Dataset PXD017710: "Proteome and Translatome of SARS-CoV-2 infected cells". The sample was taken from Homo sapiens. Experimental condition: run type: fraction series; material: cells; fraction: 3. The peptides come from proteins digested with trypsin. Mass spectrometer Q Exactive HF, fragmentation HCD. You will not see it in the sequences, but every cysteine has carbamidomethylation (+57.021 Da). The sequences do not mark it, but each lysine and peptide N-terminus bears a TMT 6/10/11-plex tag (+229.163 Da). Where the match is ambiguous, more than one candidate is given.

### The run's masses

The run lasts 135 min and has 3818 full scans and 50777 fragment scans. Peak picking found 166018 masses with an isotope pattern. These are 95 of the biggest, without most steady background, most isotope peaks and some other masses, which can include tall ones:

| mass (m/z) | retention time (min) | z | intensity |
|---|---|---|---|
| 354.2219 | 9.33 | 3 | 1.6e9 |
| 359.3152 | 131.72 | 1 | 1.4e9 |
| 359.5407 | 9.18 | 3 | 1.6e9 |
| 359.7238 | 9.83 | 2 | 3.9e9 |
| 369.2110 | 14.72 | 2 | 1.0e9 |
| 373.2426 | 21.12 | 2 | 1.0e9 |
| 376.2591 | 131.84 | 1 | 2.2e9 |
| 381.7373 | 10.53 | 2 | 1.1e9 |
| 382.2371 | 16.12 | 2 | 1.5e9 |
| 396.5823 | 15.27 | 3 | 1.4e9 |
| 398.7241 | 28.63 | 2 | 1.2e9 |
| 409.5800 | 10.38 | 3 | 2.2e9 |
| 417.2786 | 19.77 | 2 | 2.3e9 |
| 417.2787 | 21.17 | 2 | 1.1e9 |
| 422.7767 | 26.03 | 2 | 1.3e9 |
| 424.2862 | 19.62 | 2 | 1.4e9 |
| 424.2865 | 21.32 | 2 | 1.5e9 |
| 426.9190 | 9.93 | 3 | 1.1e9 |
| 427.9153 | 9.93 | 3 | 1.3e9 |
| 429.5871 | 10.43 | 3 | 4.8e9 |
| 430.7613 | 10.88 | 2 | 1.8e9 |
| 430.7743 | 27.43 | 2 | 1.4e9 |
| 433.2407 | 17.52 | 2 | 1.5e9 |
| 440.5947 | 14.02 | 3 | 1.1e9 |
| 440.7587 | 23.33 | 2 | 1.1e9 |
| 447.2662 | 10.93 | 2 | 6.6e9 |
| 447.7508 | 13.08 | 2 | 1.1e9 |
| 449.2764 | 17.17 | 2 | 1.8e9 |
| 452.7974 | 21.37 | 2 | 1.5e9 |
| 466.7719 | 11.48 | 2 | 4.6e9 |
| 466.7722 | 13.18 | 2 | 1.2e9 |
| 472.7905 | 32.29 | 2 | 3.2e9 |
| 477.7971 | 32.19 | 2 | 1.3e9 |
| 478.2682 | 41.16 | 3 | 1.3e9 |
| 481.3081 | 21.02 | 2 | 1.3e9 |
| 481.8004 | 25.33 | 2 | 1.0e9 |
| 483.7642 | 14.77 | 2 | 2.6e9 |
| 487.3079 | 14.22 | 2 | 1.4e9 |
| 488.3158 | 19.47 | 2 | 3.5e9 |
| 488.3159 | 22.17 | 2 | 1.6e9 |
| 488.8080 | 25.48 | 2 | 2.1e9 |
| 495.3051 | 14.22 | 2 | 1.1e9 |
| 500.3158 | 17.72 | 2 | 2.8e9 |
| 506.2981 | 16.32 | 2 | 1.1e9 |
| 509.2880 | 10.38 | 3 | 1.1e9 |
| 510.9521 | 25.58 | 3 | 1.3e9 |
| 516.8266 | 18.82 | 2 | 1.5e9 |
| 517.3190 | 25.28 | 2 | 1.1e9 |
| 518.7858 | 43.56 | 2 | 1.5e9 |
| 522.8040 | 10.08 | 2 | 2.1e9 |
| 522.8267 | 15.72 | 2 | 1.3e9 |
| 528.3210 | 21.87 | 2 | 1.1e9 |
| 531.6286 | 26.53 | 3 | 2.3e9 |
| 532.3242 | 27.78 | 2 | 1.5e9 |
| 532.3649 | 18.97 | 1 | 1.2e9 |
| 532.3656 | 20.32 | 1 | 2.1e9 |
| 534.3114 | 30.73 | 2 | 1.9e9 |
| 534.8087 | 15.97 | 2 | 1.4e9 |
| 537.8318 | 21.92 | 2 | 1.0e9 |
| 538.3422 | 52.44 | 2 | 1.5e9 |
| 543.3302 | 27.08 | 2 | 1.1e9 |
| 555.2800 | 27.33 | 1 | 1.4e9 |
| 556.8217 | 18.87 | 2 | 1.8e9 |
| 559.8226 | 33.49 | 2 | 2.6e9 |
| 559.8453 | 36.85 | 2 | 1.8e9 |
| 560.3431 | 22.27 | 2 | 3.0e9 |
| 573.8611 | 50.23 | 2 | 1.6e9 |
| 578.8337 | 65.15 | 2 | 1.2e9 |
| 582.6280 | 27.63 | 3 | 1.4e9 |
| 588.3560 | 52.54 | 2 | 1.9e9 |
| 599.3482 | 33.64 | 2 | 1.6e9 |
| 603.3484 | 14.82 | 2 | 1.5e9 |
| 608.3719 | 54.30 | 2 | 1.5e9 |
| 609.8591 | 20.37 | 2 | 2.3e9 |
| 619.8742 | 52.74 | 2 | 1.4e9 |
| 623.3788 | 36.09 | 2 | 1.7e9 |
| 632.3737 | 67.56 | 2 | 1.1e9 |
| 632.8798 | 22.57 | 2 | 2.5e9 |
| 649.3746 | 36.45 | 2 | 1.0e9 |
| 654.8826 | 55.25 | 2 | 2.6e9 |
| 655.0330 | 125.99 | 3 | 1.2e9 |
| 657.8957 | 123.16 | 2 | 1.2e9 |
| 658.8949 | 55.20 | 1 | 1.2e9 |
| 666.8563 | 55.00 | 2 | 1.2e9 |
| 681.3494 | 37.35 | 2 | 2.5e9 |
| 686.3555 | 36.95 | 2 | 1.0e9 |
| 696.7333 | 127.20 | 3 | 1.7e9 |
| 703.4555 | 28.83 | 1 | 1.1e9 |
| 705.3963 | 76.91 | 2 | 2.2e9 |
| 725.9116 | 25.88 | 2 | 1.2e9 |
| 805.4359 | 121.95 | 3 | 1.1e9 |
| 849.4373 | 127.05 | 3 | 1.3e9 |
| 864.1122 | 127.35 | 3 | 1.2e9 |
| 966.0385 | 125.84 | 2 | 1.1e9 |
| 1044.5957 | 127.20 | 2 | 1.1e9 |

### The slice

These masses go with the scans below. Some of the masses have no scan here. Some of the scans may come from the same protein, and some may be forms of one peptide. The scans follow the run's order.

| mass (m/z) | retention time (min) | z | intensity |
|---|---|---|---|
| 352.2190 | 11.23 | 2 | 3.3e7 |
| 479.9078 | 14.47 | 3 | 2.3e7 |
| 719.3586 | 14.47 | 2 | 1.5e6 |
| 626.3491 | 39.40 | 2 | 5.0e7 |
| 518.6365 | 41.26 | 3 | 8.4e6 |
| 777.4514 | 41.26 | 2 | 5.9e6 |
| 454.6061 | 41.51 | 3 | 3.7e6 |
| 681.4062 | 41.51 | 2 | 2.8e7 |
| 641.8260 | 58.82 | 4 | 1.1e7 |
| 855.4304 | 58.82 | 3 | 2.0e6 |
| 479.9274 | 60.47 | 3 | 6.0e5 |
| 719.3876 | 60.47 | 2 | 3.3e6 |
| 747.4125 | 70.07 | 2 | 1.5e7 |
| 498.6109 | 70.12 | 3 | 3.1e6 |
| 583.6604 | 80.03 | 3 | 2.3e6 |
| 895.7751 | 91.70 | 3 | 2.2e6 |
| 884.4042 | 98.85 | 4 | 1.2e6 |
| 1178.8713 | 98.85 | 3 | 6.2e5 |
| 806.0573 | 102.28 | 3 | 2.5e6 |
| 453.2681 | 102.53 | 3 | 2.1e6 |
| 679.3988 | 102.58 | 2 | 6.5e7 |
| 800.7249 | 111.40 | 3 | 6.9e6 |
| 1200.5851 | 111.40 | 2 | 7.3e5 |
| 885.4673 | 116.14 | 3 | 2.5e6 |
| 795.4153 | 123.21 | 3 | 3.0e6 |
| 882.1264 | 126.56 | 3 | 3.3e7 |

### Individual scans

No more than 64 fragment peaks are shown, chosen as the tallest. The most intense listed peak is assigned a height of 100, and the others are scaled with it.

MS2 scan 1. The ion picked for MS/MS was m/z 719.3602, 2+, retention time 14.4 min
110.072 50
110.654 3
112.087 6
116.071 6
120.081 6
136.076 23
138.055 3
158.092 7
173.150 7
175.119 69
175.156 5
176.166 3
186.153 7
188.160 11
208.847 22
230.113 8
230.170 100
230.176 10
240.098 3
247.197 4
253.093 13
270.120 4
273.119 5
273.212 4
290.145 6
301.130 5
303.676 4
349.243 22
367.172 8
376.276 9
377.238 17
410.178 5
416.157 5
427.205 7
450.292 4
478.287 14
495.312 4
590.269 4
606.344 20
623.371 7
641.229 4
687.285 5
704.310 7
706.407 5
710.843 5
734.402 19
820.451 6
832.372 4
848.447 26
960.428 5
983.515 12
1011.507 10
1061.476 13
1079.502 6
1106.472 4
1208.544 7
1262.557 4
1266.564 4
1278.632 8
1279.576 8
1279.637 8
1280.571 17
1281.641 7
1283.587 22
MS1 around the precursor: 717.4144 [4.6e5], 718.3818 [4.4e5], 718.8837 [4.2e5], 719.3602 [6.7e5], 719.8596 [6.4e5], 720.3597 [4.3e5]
Rank 1: FTQQNYHDR
Reliability: near certain
Source protein: GTP-binding protein 4 (GTPBP4, Q9BZE4)
Peak annotations:
110.072  immonium H
112.087  immonium R-17
120.081  immonium F
136.076  immonium Y
158.092  y1-17
175.119  y1
230.113  internal TQ
230.170  intact tag
253.093  internal HD
273.119  y2-17
290.145  y2
301.130  internal YH
349.243  a1
377.238  b1
410.178  y3-17
416.157  internal YHD
427.205  y3
450.292  a2
478.287  b2
590.269  y4
606.344  b3
687.285  y5-17
704.310  y5
706.407  a4
710.843  precursor-17(2+)
734.402  b4
820.451  a5
832.372  y6
848.447  b5
960.428  y7
983.515  a6
1011.507  b6
1061.476  y8

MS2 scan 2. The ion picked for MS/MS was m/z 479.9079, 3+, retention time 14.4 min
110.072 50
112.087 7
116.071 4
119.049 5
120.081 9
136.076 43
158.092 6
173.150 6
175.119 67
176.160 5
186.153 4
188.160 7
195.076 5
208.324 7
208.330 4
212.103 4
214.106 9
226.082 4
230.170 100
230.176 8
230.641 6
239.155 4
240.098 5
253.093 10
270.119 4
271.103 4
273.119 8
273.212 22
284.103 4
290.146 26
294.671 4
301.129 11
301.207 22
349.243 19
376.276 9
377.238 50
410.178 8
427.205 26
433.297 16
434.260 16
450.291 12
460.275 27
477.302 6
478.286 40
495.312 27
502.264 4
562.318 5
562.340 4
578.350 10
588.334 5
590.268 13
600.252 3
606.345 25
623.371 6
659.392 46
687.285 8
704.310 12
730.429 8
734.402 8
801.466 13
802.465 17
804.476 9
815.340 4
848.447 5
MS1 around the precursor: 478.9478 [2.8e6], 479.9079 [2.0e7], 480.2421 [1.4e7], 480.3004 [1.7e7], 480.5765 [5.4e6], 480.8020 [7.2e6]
Same neutral mass as scan 1, at another charge and at about the same time. Recurring here: scan 1's b3, b4, b5, y1, y2, y3, y4 and y5.
Rank 1: FTQQNYHDR
Reliability: near certain
Source protein: GTP-binding protein 4 (GTPBP4, Q9BZE4)
Peak annotations:
110.072  immonium H
112.087  immonium R-17
120.081  immonium F
136.076  immonium Y
158.092  y1-17
175.119  y1
214.106  y3(2+)
230.170  intact tag
253.093  internal HD
273.119  y2-17
290.146  y2
301.129  internal YH
349.243  a1
377.238  b1
410.178  y3-17
427.205  y3
450.291  a2
460.275  b2-18
478.286  b2
578.350  a3
588.334  b3-18
590.268  y4
606.345  b3
687.285  y5-17
704.310  y5
734.402  b4
815.340  y6-17
848.447  b5

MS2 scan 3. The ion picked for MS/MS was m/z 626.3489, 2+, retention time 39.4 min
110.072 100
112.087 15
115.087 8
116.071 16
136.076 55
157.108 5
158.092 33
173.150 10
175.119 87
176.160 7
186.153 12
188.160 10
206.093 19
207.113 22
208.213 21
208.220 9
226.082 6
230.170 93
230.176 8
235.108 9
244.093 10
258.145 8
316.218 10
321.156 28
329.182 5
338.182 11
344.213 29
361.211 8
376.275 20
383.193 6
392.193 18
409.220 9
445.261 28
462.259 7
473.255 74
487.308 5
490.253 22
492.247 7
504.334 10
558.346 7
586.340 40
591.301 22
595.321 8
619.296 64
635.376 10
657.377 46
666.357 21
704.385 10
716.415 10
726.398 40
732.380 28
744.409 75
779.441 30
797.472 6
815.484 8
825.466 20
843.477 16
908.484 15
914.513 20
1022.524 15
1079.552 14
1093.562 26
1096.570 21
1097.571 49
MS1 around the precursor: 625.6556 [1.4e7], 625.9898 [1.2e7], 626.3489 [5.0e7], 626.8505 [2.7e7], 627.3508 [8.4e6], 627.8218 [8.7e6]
Rank 1: NEIASVAYR
Reliability: near certain
Source protein: Eukaryotic translation initiation factor 3 subunit D (EIF3D, O15371)
Peak annotations:
112.087  immonium R-17
136.076  immonium Y
157.108  y1-18
158.092  y1-17
175.119  y1
207.113  internal AY-28
230.170  intact tag
235.108  internal AY
258.145  internal ASV
316.218  a1
321.156  y2-17
329.182  internal ASVA
338.182  y2
344.213  b1
392.193  y3-17
409.220  y3
445.261  a2
473.255  b2
558.346  a3
586.340  b3
595.321  y5
657.377  b4
666.357  y6
716.415  a5
726.398  b5-18
744.409  b5
779.441  y7
815.484  a6
825.466  b6-18
843.477  b6
908.484  y8
914.513  b7

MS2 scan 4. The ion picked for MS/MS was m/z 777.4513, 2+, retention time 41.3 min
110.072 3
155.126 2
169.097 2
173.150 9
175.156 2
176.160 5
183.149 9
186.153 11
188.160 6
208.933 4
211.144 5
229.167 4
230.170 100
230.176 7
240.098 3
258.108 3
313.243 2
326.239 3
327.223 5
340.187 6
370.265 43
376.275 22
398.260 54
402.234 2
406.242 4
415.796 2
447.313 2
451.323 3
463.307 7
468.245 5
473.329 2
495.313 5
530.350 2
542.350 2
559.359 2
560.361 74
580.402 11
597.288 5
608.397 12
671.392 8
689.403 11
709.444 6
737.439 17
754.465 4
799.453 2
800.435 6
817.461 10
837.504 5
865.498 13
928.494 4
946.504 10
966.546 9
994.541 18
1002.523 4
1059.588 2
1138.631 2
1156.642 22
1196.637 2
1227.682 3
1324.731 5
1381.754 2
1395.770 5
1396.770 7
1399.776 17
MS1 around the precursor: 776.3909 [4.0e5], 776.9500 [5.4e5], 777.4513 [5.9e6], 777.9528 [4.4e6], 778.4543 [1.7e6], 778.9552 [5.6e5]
Rank 1: PAPIEQEPSK
Reliability: near certain
Source protein: Serine--tRNA ligase, cytoplasmic (SARS1, P49591)
Peak annotations:
169.097  internal AP
183.149  internal PI-28
211.144  internal PI
230.170  intact tag
240.098  internal EQ-18
258.108  internal EQ
327.223  b1
340.187  internal PIE
370.265  a2
376.275  y1
398.260  b2
463.307  y2
468.245  internal PIEQ
495.313  b3
542.350  y3-18
560.361  y3
580.402  a4
597.288  internal PIEQE
608.397  b4
671.392  y4-18
689.403  y4
709.444  a5
737.439  b5
799.453  y5-18
800.435  y5-17
817.461  y5
837.504  a6
865.498  b6
928.494  y6-18
946.504  y6
966.546  a7
994.541  b7
1059.588  y7
1138.631  y8-18
1156.642  y8
1227.682  y9

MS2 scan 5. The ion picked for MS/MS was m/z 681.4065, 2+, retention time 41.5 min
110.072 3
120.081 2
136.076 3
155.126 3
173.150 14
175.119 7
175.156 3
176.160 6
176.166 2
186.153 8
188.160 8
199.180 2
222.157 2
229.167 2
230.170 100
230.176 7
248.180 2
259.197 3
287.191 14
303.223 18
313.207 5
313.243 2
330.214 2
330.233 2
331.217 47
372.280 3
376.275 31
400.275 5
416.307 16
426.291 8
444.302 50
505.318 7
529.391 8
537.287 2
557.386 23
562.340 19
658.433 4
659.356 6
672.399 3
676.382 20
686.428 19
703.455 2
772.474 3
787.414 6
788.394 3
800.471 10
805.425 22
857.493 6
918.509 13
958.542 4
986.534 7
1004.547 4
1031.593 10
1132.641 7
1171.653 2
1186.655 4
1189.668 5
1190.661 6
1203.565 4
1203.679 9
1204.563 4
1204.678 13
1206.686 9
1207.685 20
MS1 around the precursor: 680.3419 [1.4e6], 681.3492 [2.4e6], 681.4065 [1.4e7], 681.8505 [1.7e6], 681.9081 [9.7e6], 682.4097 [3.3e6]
Rank 1: TLIENGEK
Reliability: near certain
Source protein: Nuclear pore glycoprotein p62 (NUP62, P37198)
Peak annotations:
230.170  intact tag
303.223  a1
331.217  b1
376.275  y1
416.307  a2
426.291  b2-18
444.302  b2
505.318  y2
529.391  a3
557.386  b3
562.340  y3
658.433  a4
659.356  y4-17
672.399  precursor-18(2+)
676.382  y4
686.428  b4
772.474  a5
787.414  y5-18
788.394  y5-17
800.471  b5
805.425  y5
857.493  b6
918.509  y6
958.542  a7
986.534  b7
1031.593  y7

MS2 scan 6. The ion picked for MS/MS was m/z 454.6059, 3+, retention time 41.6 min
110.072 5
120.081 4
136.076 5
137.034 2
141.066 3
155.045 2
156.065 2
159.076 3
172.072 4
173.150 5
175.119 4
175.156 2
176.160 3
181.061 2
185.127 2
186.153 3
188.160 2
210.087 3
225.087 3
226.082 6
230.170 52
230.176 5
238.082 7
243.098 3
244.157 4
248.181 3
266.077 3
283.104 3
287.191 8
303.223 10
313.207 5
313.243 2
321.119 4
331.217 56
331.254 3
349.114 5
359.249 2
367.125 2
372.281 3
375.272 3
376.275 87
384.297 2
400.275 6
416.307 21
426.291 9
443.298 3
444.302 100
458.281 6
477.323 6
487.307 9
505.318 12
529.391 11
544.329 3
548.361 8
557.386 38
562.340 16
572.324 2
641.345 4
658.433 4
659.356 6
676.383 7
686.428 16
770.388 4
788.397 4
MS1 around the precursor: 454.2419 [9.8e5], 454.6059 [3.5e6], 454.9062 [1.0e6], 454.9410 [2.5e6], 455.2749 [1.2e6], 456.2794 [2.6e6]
Same neutral mass as scan 5, in a different charge state and at about the same time. Shared peaks include scan 5's b1, b2, b3, b4, y1, y2, y3 and y4.
Rank 1: TLIENGEK
Reliability: near certain
Source protein: Nuclear pore glycoprotein p62 (NUP62, P37198)
Peak annotations:
172.072  internal NG
230.170  intact tag
244.157  y2-18(2+)
303.223  a1
331.217  b1
359.249  y1-17
376.275  y1
416.307  a2
426.291  b2-18
444.302  b2
487.307  y2-18
505.318  y2
529.391  a3
544.329  y3-18
557.386  b3
562.340  y3
658.433  a4
659.356  y4-17
676.383  y4
686.428  b4
788.397  y5-17

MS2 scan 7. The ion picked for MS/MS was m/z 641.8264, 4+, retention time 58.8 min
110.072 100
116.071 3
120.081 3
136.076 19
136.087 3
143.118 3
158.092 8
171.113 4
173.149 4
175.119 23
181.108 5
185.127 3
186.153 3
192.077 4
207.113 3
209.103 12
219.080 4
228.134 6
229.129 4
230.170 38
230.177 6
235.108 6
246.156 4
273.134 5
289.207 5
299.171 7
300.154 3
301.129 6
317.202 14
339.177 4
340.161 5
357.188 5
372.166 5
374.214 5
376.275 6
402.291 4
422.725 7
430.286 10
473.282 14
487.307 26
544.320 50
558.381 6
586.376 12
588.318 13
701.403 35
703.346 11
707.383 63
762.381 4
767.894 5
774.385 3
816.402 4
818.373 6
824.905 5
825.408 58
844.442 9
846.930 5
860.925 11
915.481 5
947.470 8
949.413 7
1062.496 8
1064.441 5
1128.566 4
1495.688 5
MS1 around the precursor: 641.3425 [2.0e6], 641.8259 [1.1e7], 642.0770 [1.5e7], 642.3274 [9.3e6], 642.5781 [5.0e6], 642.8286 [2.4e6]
Rank 1: SLGVDMDDKDDAHYAVQAR
Reliability: near certain
Source protein: GTP-binding protein 4 (GTPBP4, Q9BZE4)
Peak annotations:
110.072  immonium H
136.076  immonium Y
143.118  internal LG-28
158.092  y1-17
171.113  internal LG
175.119  y1
181.108  internal AH-28
207.113  internal YA-28
209.103  internal AH
228.134  internal VQ
229.129  y2-17
230.170  intact tag
235.108  internal YA
246.156  y2
273.134  internal HY-28
289.207  a1
299.171  internal AVQ
301.129  internal HY
317.202  b1
357.188  y3-17
372.166  internal AHY
374.214  y3
402.291  a2
422.725  y7(2+)
430.286  b2
473.282  y4
487.307  b3
544.320  y5
558.381  a4
586.376  b4
588.318  internal DDK
701.403  b5
703.346  internal DDKD
707.383  y6
767.894  b10(2+)
816.402  b11-18(2+)
825.408  b11(2+)
844.442  y7
860.925  b12(2+)
915.481  y8
947.470  b7
1062.496  b8

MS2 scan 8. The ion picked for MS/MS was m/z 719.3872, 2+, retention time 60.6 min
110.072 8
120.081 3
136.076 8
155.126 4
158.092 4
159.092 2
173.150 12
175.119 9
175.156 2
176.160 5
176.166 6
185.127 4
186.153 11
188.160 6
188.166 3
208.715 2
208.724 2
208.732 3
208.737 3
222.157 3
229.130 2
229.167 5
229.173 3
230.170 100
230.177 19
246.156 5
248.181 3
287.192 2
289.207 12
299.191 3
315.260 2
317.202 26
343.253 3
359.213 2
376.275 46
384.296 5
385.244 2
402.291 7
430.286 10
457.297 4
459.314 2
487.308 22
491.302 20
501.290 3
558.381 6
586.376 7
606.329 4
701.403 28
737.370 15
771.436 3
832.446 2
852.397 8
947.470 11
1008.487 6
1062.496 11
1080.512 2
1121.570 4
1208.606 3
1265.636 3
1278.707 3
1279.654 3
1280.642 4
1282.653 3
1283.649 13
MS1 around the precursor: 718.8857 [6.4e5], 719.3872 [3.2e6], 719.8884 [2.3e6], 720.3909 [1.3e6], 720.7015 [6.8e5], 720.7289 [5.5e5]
Against scan 7, the neutral mass is about 1126.52 Da lighter. The peaks in common include that scan's b1, b2, b3, b4, b5, b7 and b8.
Rank 1: SLGVDMDDK
Reliability: near certain
Source protein: GTP-binding protein 4 (GTPBP4, Q9BZE4)
Peak annotations:
230.170  intact tag
289.207  a1
317.202  b1
376.275  y1
402.291  a2
430.286  b2
459.314  a3
487.308  b3
491.302  y2
558.381  a4
586.376  b4
606.329  y3
701.403  b5
737.370  y4
832.446  b6
852.397  y5
947.470  b7
1008.487  y7
1062.496  b8
1121.570  y8

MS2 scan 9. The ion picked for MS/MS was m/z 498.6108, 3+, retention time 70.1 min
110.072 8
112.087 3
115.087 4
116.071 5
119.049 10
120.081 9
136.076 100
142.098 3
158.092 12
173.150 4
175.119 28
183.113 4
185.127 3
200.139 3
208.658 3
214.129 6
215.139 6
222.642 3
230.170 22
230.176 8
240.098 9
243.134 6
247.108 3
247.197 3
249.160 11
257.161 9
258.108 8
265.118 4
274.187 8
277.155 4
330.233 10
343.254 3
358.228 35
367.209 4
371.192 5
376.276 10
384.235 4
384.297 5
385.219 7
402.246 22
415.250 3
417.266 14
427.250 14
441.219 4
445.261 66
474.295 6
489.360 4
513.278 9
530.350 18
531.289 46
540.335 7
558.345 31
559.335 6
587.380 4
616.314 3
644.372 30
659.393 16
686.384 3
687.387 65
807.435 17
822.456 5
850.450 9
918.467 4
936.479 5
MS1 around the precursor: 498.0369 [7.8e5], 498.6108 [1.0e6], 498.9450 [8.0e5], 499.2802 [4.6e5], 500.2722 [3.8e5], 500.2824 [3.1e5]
Rank 1: QSLEYLEQVR
Reliability: near certain
Source protein: GTP-binding protein 4 (GTPBP4, Q9BZE4)
Peak annotations:
112.087  immonium R-17
136.076  immonium Y
158.092  y1-17
175.119  y1
215.139  internal LE-28
230.170  intact tag
240.098  internal EQ-18
243.134  internal LE
249.160  internal YL-28
257.161  y2-17
258.108  internal EQ
274.187  y2
277.155  internal YL
330.233  a1
358.228  b1
371.192  internal LEQ
384.235  y3-18
385.219  y3-17
402.246  y3
417.266  a2
427.250  b2-18
445.261  b2
513.278  y4-18
530.350  a3
531.289  y4
540.335  b3-18
558.345  b3
644.372  y5
659.393  a4
687.387  b4
807.435  y6
822.456  a5
850.450  b5
918.467  y7-18
936.479  y7

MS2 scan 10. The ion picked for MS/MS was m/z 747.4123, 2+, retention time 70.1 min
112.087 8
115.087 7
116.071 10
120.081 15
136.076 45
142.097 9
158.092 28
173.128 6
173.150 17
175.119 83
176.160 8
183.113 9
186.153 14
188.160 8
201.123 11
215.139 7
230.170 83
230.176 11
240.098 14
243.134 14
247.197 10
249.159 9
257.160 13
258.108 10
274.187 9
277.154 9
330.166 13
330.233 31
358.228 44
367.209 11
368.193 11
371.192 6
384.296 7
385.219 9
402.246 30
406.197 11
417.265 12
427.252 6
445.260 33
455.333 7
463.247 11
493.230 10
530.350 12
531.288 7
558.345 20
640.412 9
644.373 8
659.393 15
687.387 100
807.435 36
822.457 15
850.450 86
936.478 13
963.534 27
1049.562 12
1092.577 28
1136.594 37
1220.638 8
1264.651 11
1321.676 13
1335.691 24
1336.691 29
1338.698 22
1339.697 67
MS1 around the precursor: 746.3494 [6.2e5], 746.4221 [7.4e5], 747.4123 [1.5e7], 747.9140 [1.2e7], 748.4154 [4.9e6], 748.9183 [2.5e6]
Same neutral mass as scan 9, in a different charge state and at about the same time. The peaks in common include scan 9's b5, y1, y2, y3, y4, y5, y6 and y7.
Rank 1: QSLEYLEQVR
Reliability: near certain
Source protein: GTP-binding protein 4 (GTPBP4, Q9BZE4)
Peak annotations:
112.087  immonium R-17
136.076  immonium Y
158.092  y1-17
173.128  internal SL-28
175.119  y1
183.113  internal SL-18
201.123  internal SL
215.139  internal LE-28
230.170  intact tag
240.098  internal EQ-18
243.134  internal LE
249.159  internal YL-28
257.160  y2-17
258.108  internal EQ
274.187  y2
277.154  internal YL
330.166  internal SLE
330.233  a1
358.228  b1
371.192  internal LEQ
385.219  y3-17
402.246  y3
406.197  internal LEY
417.265  a2
427.252  b2-18
445.260  b2
493.230  internal SLEY
530.350  a3
531.288  y4
558.345  b3
644.373  y5
659.393  a4
687.387  b4
807.435  y6
822.457  a5
850.450  b5
936.478  y7
963.534  b6
1049.562  y8
1092.577  b7
1136.594  y9
1220.638  b8

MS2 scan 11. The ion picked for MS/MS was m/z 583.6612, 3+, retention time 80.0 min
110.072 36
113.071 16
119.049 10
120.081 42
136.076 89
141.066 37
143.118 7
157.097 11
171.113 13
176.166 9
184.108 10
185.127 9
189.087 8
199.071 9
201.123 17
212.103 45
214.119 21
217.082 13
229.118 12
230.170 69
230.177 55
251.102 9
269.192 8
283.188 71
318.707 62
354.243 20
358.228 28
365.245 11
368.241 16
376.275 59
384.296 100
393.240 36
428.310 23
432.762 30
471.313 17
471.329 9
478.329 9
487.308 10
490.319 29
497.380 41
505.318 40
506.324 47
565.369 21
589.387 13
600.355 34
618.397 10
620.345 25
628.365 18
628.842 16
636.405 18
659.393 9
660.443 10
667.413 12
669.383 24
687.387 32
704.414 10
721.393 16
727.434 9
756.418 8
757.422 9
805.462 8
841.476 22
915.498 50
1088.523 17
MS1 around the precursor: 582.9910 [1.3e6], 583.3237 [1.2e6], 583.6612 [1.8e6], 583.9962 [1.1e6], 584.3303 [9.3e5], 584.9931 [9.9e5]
Rank 1: QLESLDLTDEK
Reliability: near certain
Source protein: Protein FAM118B (FAM118B, Q9BPY3)
Peak annotations:
230.170  intact tag
358.228  b1
376.275  y1
471.313  b2
487.308  y2-18
505.318  y2
600.355  b3
620.345  y3
659.393  a4
669.383  b4-18
687.387  b4
721.393  y4
915.498  b6

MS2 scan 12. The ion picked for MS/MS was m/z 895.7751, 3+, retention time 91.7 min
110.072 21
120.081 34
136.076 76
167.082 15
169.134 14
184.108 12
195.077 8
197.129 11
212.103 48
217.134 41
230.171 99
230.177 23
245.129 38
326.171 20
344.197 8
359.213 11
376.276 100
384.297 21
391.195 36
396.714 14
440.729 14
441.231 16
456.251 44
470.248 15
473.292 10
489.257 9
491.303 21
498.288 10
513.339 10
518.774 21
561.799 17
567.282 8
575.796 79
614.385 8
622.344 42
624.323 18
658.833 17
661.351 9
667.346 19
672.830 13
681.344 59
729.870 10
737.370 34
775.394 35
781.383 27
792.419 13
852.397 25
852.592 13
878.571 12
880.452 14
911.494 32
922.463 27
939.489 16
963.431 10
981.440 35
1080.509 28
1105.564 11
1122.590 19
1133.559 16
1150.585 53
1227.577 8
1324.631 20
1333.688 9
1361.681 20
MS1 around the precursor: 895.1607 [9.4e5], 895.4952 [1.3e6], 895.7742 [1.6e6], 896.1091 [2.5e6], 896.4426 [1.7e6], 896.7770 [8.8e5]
Rank 1: ERYNFPNPNPFVEDDMDK
Reliability: near certain
Source protein: Eukaryotic translation initiation factor 3 subunit D (EIF3D, O15371)
Peak annotations:
120.081  immonium F
136.076  immonium Y
184.108  internal PN-28
212.103  internal PN
217.134  internal FP-28
230.171  intact tag
245.129  internal FP
344.197  internal PFV
359.213  b1
376.276  y1
396.714  b4(2+)
470.248  b5(2+)
473.292  y2-18
491.303  y2
498.288  b2-17
518.774  b6(2+)
567.282  b7-17(2+)
575.796  b7(2+)
622.344  y3
624.323  b8(2+)
661.351  b3-17
672.830  b9-17(2+)
681.344  b9(2+)
729.870  b10(2+)
737.370  y4
775.394  b4-17
792.419  b4
852.397  y5
911.494  a5
922.463  b5-17
939.489  b5
963.431  y6-18
981.440  y6
1080.509  y7
1122.590  a7
1133.559  b7-17
1150.585  b7
1227.577  y8
1324.631  y9
1333.688  a9
1361.681  b9

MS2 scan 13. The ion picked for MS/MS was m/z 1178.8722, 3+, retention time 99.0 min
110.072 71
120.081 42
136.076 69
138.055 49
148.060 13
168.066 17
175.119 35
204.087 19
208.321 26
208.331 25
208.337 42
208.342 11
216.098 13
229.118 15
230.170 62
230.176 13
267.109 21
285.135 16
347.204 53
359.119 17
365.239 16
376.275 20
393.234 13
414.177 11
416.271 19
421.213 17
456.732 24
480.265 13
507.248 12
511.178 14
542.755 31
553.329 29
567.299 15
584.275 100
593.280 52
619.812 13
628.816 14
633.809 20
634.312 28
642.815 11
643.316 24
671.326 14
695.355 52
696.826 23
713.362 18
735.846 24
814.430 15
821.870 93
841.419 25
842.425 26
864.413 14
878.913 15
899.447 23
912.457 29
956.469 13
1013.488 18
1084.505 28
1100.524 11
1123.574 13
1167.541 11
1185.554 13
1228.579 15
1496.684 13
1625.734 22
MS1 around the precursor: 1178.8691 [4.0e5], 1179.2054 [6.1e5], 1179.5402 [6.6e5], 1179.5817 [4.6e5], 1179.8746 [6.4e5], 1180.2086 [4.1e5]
Rank 1: YSSQFGGGSQYAYFHEEDESSFQLVDTAR
Reliability: near certain
Source protein: Eukaryotic translation initiation factor 3 subunit D (EIF3D, O15371)
Peak annotations:
110.072  immonium H
120.081  immonium F
136.076  immonium Y
175.119  y1
230.170  intact tag
347.204  y3
365.239  a1
393.234  b1
414.177  internal FHE
480.265  b2
511.178  internal HEED
567.299  b3
695.355  b4
814.430  a5
842.425  b5
899.447  b6
956.469  b7
1013.488  b8
1100.524  b9
1123.574  y10
1228.579  b10
1496.684  y13
1625.734  b13

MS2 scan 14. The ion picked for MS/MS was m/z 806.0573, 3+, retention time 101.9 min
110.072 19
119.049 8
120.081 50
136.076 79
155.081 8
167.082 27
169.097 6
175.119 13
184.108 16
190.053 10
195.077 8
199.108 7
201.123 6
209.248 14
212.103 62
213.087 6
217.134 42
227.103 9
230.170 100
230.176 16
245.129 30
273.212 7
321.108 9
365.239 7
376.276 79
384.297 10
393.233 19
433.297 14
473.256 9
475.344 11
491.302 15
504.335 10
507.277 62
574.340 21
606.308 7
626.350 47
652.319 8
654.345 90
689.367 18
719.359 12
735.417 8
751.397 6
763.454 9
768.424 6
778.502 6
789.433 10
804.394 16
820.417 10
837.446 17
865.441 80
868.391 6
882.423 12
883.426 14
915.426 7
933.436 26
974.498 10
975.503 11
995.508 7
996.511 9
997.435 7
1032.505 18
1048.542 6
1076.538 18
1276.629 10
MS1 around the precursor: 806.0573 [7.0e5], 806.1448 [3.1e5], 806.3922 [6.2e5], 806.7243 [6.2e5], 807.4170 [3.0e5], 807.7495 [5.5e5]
Rank 1: YNFPNPNPFVEDDM[Oxidation]DK
Reliability: near certain
Source protein: Eukaryotic translation initiation factor 3 subunit D (EIF3D, O15371)
Peak annotations:
120.081  immonium F
136.076  immonium Y
184.108  internal PN-28
212.103  internal PN
217.134  internal FP-28
230.170  intact tag
245.129  internal FP
365.239  a1
376.276  y1
393.233  b1
491.302  y2
507.277  b2
574.340  y3-64
626.350  a3
654.345  b3
689.367  y4-64
751.397  b4
804.394  y5-64
837.446  a5
865.441  b5
868.391  y5
933.436  y6-64
997.435  y6
1032.505  y7-64
1048.542  a7
1076.538  b7
1276.629  y9-64

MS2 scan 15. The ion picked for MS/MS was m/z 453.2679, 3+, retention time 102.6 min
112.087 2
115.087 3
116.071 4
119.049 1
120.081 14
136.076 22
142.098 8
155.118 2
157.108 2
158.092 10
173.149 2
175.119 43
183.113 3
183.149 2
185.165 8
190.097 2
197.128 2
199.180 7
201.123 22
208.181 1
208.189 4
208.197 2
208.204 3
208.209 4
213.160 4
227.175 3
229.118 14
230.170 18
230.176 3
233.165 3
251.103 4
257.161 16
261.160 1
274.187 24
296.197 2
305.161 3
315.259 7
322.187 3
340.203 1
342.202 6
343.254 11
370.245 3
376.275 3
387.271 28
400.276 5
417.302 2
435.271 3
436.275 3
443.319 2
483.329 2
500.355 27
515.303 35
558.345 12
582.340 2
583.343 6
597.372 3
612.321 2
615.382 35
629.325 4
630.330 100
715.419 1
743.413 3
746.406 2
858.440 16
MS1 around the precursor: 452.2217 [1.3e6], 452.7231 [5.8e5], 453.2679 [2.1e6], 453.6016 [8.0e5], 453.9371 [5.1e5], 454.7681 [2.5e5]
Rank 1: LGDDIDLIVR
Reliability: near certain
Source protein: Eukaryotic translation initiation factor 3 subunit D (EIF3D, O15371)
Peak annotations:
112.087  immonium R-17
157.108  y1-18
158.092  y1-17
175.119  y1
185.165  internal IV-28
199.180  internal LI-28
201.123  internal DI-28
213.160  internal IV
227.175  internal LI
229.118  internal DI
230.170  intact tag
257.161  y2-17
274.187  y2
315.259  a1
342.202  internal IDL
343.254  b1
370.245  y3-17
387.271  y3
400.276  b2
483.329  y4-17
500.355  y4
515.303  b3
597.372  y5-18
612.321  b4-18
615.382  y5
630.330  b4
715.419  a5
743.413  b5
858.440  b6

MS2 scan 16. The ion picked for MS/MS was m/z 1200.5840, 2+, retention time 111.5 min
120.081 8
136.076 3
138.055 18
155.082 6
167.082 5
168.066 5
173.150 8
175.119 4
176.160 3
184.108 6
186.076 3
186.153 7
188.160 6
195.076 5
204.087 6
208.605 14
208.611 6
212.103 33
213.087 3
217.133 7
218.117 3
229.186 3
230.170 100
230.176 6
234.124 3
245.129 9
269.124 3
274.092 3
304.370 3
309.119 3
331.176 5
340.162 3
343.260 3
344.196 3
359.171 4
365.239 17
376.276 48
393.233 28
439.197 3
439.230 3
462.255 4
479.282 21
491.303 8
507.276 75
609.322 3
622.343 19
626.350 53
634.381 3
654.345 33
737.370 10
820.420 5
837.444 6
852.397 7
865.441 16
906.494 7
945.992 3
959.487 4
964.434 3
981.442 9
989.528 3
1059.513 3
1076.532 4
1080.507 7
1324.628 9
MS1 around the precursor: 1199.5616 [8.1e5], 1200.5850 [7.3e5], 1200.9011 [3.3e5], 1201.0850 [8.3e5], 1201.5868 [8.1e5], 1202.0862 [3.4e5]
Against scan 14, the neutral mass is about 16.00 Da lighter. Shared peaks include scan 14's b1, b2, b3, b5, b7, y1 and y2. Shifted by that mass: that scan's y5 to 852.397, y6 to 981.442.
Rank 1: YNFPNPNPFVEDDMDK
Reliability: near certain
Source protein: Eukaryotic translation initiation factor 3 subunit D (EIF3D, O15371)
Peak annotations:
120.081  immonium F
136.076  immonium Y
184.108  internal PN-28
212.103  internal PN
217.133  internal FP-28
230.170  intact tag
245.129  internal FP
344.196  internal PFV
359.171  internal NFP
365.239  a1
376.276  y1
393.233  b1
479.282  a2
491.303  y2
507.276  b2
622.343  y3
626.350  a3
654.345  b3
737.370  y4
837.444  a5
852.397  y5
865.441  b5
981.442  y6
1059.513  b7-17
1076.532  b7
1080.507  y7
1324.628  y9

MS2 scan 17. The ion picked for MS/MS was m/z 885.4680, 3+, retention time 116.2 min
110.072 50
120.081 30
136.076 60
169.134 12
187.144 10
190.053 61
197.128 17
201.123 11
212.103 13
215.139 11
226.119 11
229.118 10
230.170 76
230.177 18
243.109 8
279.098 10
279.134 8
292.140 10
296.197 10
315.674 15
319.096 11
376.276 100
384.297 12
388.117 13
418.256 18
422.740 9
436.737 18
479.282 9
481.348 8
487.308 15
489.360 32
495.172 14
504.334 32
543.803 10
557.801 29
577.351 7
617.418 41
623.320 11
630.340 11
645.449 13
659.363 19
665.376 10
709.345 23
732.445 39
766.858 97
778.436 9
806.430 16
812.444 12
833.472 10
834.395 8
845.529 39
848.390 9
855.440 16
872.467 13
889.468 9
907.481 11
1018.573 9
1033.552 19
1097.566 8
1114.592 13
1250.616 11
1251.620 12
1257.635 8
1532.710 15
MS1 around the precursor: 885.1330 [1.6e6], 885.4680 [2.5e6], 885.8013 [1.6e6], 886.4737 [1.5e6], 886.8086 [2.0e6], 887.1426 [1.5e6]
Rank 1: ERDLELEMGDDYILDLQK with an M+1 precursor
Reliability: near certain
Source protein: GTP-binding protein 4 (GTPBP4, Q9BZE4)
Peak annotations:
136.076  immonium Y
201.123  internal DL-28
229.118  internal DL
230.170  intact tag
279.098  internal DY
315.674  b3(2+)
376.276  y1
436.737  b5(2+)
487.308  y2-17
504.334  y2
557.801  b7(2+)
617.418  y3
623.320  b8(2+)
630.340  b3
709.345  b10(2+)
732.445  y4
766.858  b11(2+)
845.529  y5
848.390  b12(2+)
855.440  b5-17
872.467  b5
1097.566  b7-17
1114.592  b7
1532.710  b11

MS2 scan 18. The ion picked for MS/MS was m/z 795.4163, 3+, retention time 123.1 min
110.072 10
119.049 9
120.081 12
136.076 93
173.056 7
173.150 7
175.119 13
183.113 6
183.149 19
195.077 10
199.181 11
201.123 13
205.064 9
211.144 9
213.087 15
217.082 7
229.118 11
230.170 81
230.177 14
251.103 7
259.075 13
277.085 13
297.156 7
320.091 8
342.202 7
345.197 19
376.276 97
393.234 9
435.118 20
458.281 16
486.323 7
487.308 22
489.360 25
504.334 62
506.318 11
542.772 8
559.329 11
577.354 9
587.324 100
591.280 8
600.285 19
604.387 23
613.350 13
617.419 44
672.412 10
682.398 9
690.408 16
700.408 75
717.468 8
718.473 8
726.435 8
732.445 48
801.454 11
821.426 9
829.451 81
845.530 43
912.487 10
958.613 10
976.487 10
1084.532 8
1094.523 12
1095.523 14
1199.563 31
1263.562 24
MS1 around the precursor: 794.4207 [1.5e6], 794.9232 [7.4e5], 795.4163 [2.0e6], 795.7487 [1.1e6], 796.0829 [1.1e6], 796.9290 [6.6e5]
Rank 1: DLELEM[Oxidation]GDDYILDLQK
Reliability: near certain
Source protein: GTP-binding protein 4 (GTPBP4, Q9BZE4)
Peak annotations:
136.076  immonium Y
173.056  internal GD
201.123  internal LD-28
205.064  internal M[Oxidation]G
229.118  internal LD
230.170  intact tag
259.075  internal EM[Oxidation]-18
277.085  internal EM[Oxidation]
320.091  internal M[Oxidation]GD
342.202  internal ILD
345.197  b1
376.276  y1
435.118  internal M[Oxidation]GDD
458.281  b2
486.323  y2-18
487.308  y2-17
504.334  y2
559.329  a3
587.324  b3
617.419  y3
672.412  a4
682.398  b4-18
700.408  b4
732.445  y4
801.454  a5
829.451  b5
845.530  y5
912.487  b6-64
958.613  y6
976.487  b6
1084.532  b8-64
1199.563  b9-64
1263.562  b9

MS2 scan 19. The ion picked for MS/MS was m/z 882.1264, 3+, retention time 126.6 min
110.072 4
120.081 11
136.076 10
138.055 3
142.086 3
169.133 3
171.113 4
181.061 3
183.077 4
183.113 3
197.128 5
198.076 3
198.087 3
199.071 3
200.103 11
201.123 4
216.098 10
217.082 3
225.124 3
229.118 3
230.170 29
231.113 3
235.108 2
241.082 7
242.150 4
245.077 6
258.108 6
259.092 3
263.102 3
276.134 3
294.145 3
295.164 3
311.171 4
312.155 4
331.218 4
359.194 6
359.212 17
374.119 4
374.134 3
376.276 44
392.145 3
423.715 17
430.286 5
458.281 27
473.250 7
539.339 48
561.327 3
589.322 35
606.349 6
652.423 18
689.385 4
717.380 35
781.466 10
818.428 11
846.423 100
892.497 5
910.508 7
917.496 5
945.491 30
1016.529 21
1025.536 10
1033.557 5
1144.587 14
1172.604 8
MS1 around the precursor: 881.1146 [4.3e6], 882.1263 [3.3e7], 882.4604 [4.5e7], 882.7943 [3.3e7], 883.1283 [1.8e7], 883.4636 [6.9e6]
Rank 1: EVMQEVAQLSQFDEELYK
Reliability: near certain
Source protein: Serine--tRNA ligase, cytoplasmic (SARS1, P49591)
Peak annotations:
120.081  immonium F
136.076  immonium Y
171.113  internal VA
183.113  internal LS-18
198.087  internal SQ-18
200.103  internal AQ
201.123  internal LS
216.098  internal SQ
217.082  internal DE-28
229.118  internal EV
230.170  intact tag
235.108  internal FD-28
241.082  internal EE-18
242.150  internal QL
245.077  internal DE
258.108  internal QE
259.092  internal EE
263.102  internal FD
276.134  internal QF
331.218  a1
359.212  b1
374.119  internal DEE
374.134  internal FDE-18
376.276  y1
392.145  internal FDE
430.286  a2
458.281  b2
539.339  y2
561.327  a3
589.322  b3
652.423  y3
689.385  a4
717.380  b4
781.466  y4
818.428  a5
846.423  b5
892.497  y5-18
910.508  y5
917.496  a6
945.491  b6
1016.529  b7
1025.536  y6
1144.587  b8
1172.604  y7

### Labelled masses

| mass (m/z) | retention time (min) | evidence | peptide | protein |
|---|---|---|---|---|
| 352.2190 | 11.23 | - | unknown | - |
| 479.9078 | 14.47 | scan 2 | FTQQNYHDR | GTPBP4 |
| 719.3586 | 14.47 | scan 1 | FTQQNYHDR | GTPBP4 |
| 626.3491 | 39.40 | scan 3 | NEIASVAYR | EIF3D |
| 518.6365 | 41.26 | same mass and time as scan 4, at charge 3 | PAPIEQEPSK | SARS1 |
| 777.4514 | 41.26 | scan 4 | PAPIEQEPSK | SARS1 |
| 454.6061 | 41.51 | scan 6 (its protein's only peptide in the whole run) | TLIENGEK | NUP62 (rests on one peptide) |
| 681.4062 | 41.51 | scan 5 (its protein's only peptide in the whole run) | TLIENGEK | NUP62 (rests on one peptide) |
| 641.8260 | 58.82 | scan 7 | SLGVDMDDKDDAHYAVQAR | GTPBP4 |
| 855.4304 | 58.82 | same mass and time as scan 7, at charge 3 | SLGVDMDDKDDAHYAVQAR | GTPBP4 |
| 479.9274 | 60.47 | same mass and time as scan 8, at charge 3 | SLGVDMDDK | GTPBP4 |
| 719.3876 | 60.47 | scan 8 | SLGVDMDDK | GTPBP4 |
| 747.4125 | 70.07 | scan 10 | QSLEYLEQVR | GTPBP4 |
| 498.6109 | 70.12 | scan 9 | QSLEYLEQVR | GTPBP4 |
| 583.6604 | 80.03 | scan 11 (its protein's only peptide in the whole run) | QLESLDLTDEK | FAM118B (rests on one peptide) |
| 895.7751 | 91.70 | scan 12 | ERYNFPNPNPFVEDDMDK | EIF3D |
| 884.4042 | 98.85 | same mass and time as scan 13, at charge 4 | YSSQFGGGSQYAYFHEEDESSFQLVDTAR | EIF3D |
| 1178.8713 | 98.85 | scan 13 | YSSQFGGGSQYAYFHEEDESSFQLVDTAR | EIF3D |
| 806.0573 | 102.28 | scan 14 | YNFPNPNPFVEDDM[Oxidation]DK | EIF3D |
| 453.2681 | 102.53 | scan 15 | LGDDIDLIVR | EIF3D |
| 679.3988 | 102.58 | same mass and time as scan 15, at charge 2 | LGDDIDLIVR | EIF3D |
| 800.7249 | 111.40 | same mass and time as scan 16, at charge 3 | YNFPNPNPFVEDDMDK | EIF3D |
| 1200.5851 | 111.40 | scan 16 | YNFPNPNPFVEDDMDK | EIF3D |
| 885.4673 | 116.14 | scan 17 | ERDLELEMGDDYILDLQK with an M+1 precursor | GTPBP4 |
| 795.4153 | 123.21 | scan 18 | DLELEM[Oxidation]GDDYILDLQK | GTPBP4 |
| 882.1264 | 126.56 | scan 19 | EVMQEVAQLSQFDEELYK | SARS1 |

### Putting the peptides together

- Scans 1, 2, 7, 8, 9, 10, 17 and 18: 6 peptides of GTP-binding protein 4 (GTPBP4, Q9BZE4). These scans cover residues 53-61, 146-155, 398-415 and 526-544 of its 634 residues.
- Scans 3, 12, 13, 14, 15 and 16: 5 peptides of Eukaryotic translation initiation factor 3 subunit D (EIF3D, O15371). These scans cover residues 59-87, 333-359 and 365-374 of its 548 residues.
- Scans 4 and 19: 2 peptides of Serine--tRNA ligase, cytoplasmic (SARS1, P49591). These scans cover residues 232-249 and 473-482 of its 514 residues.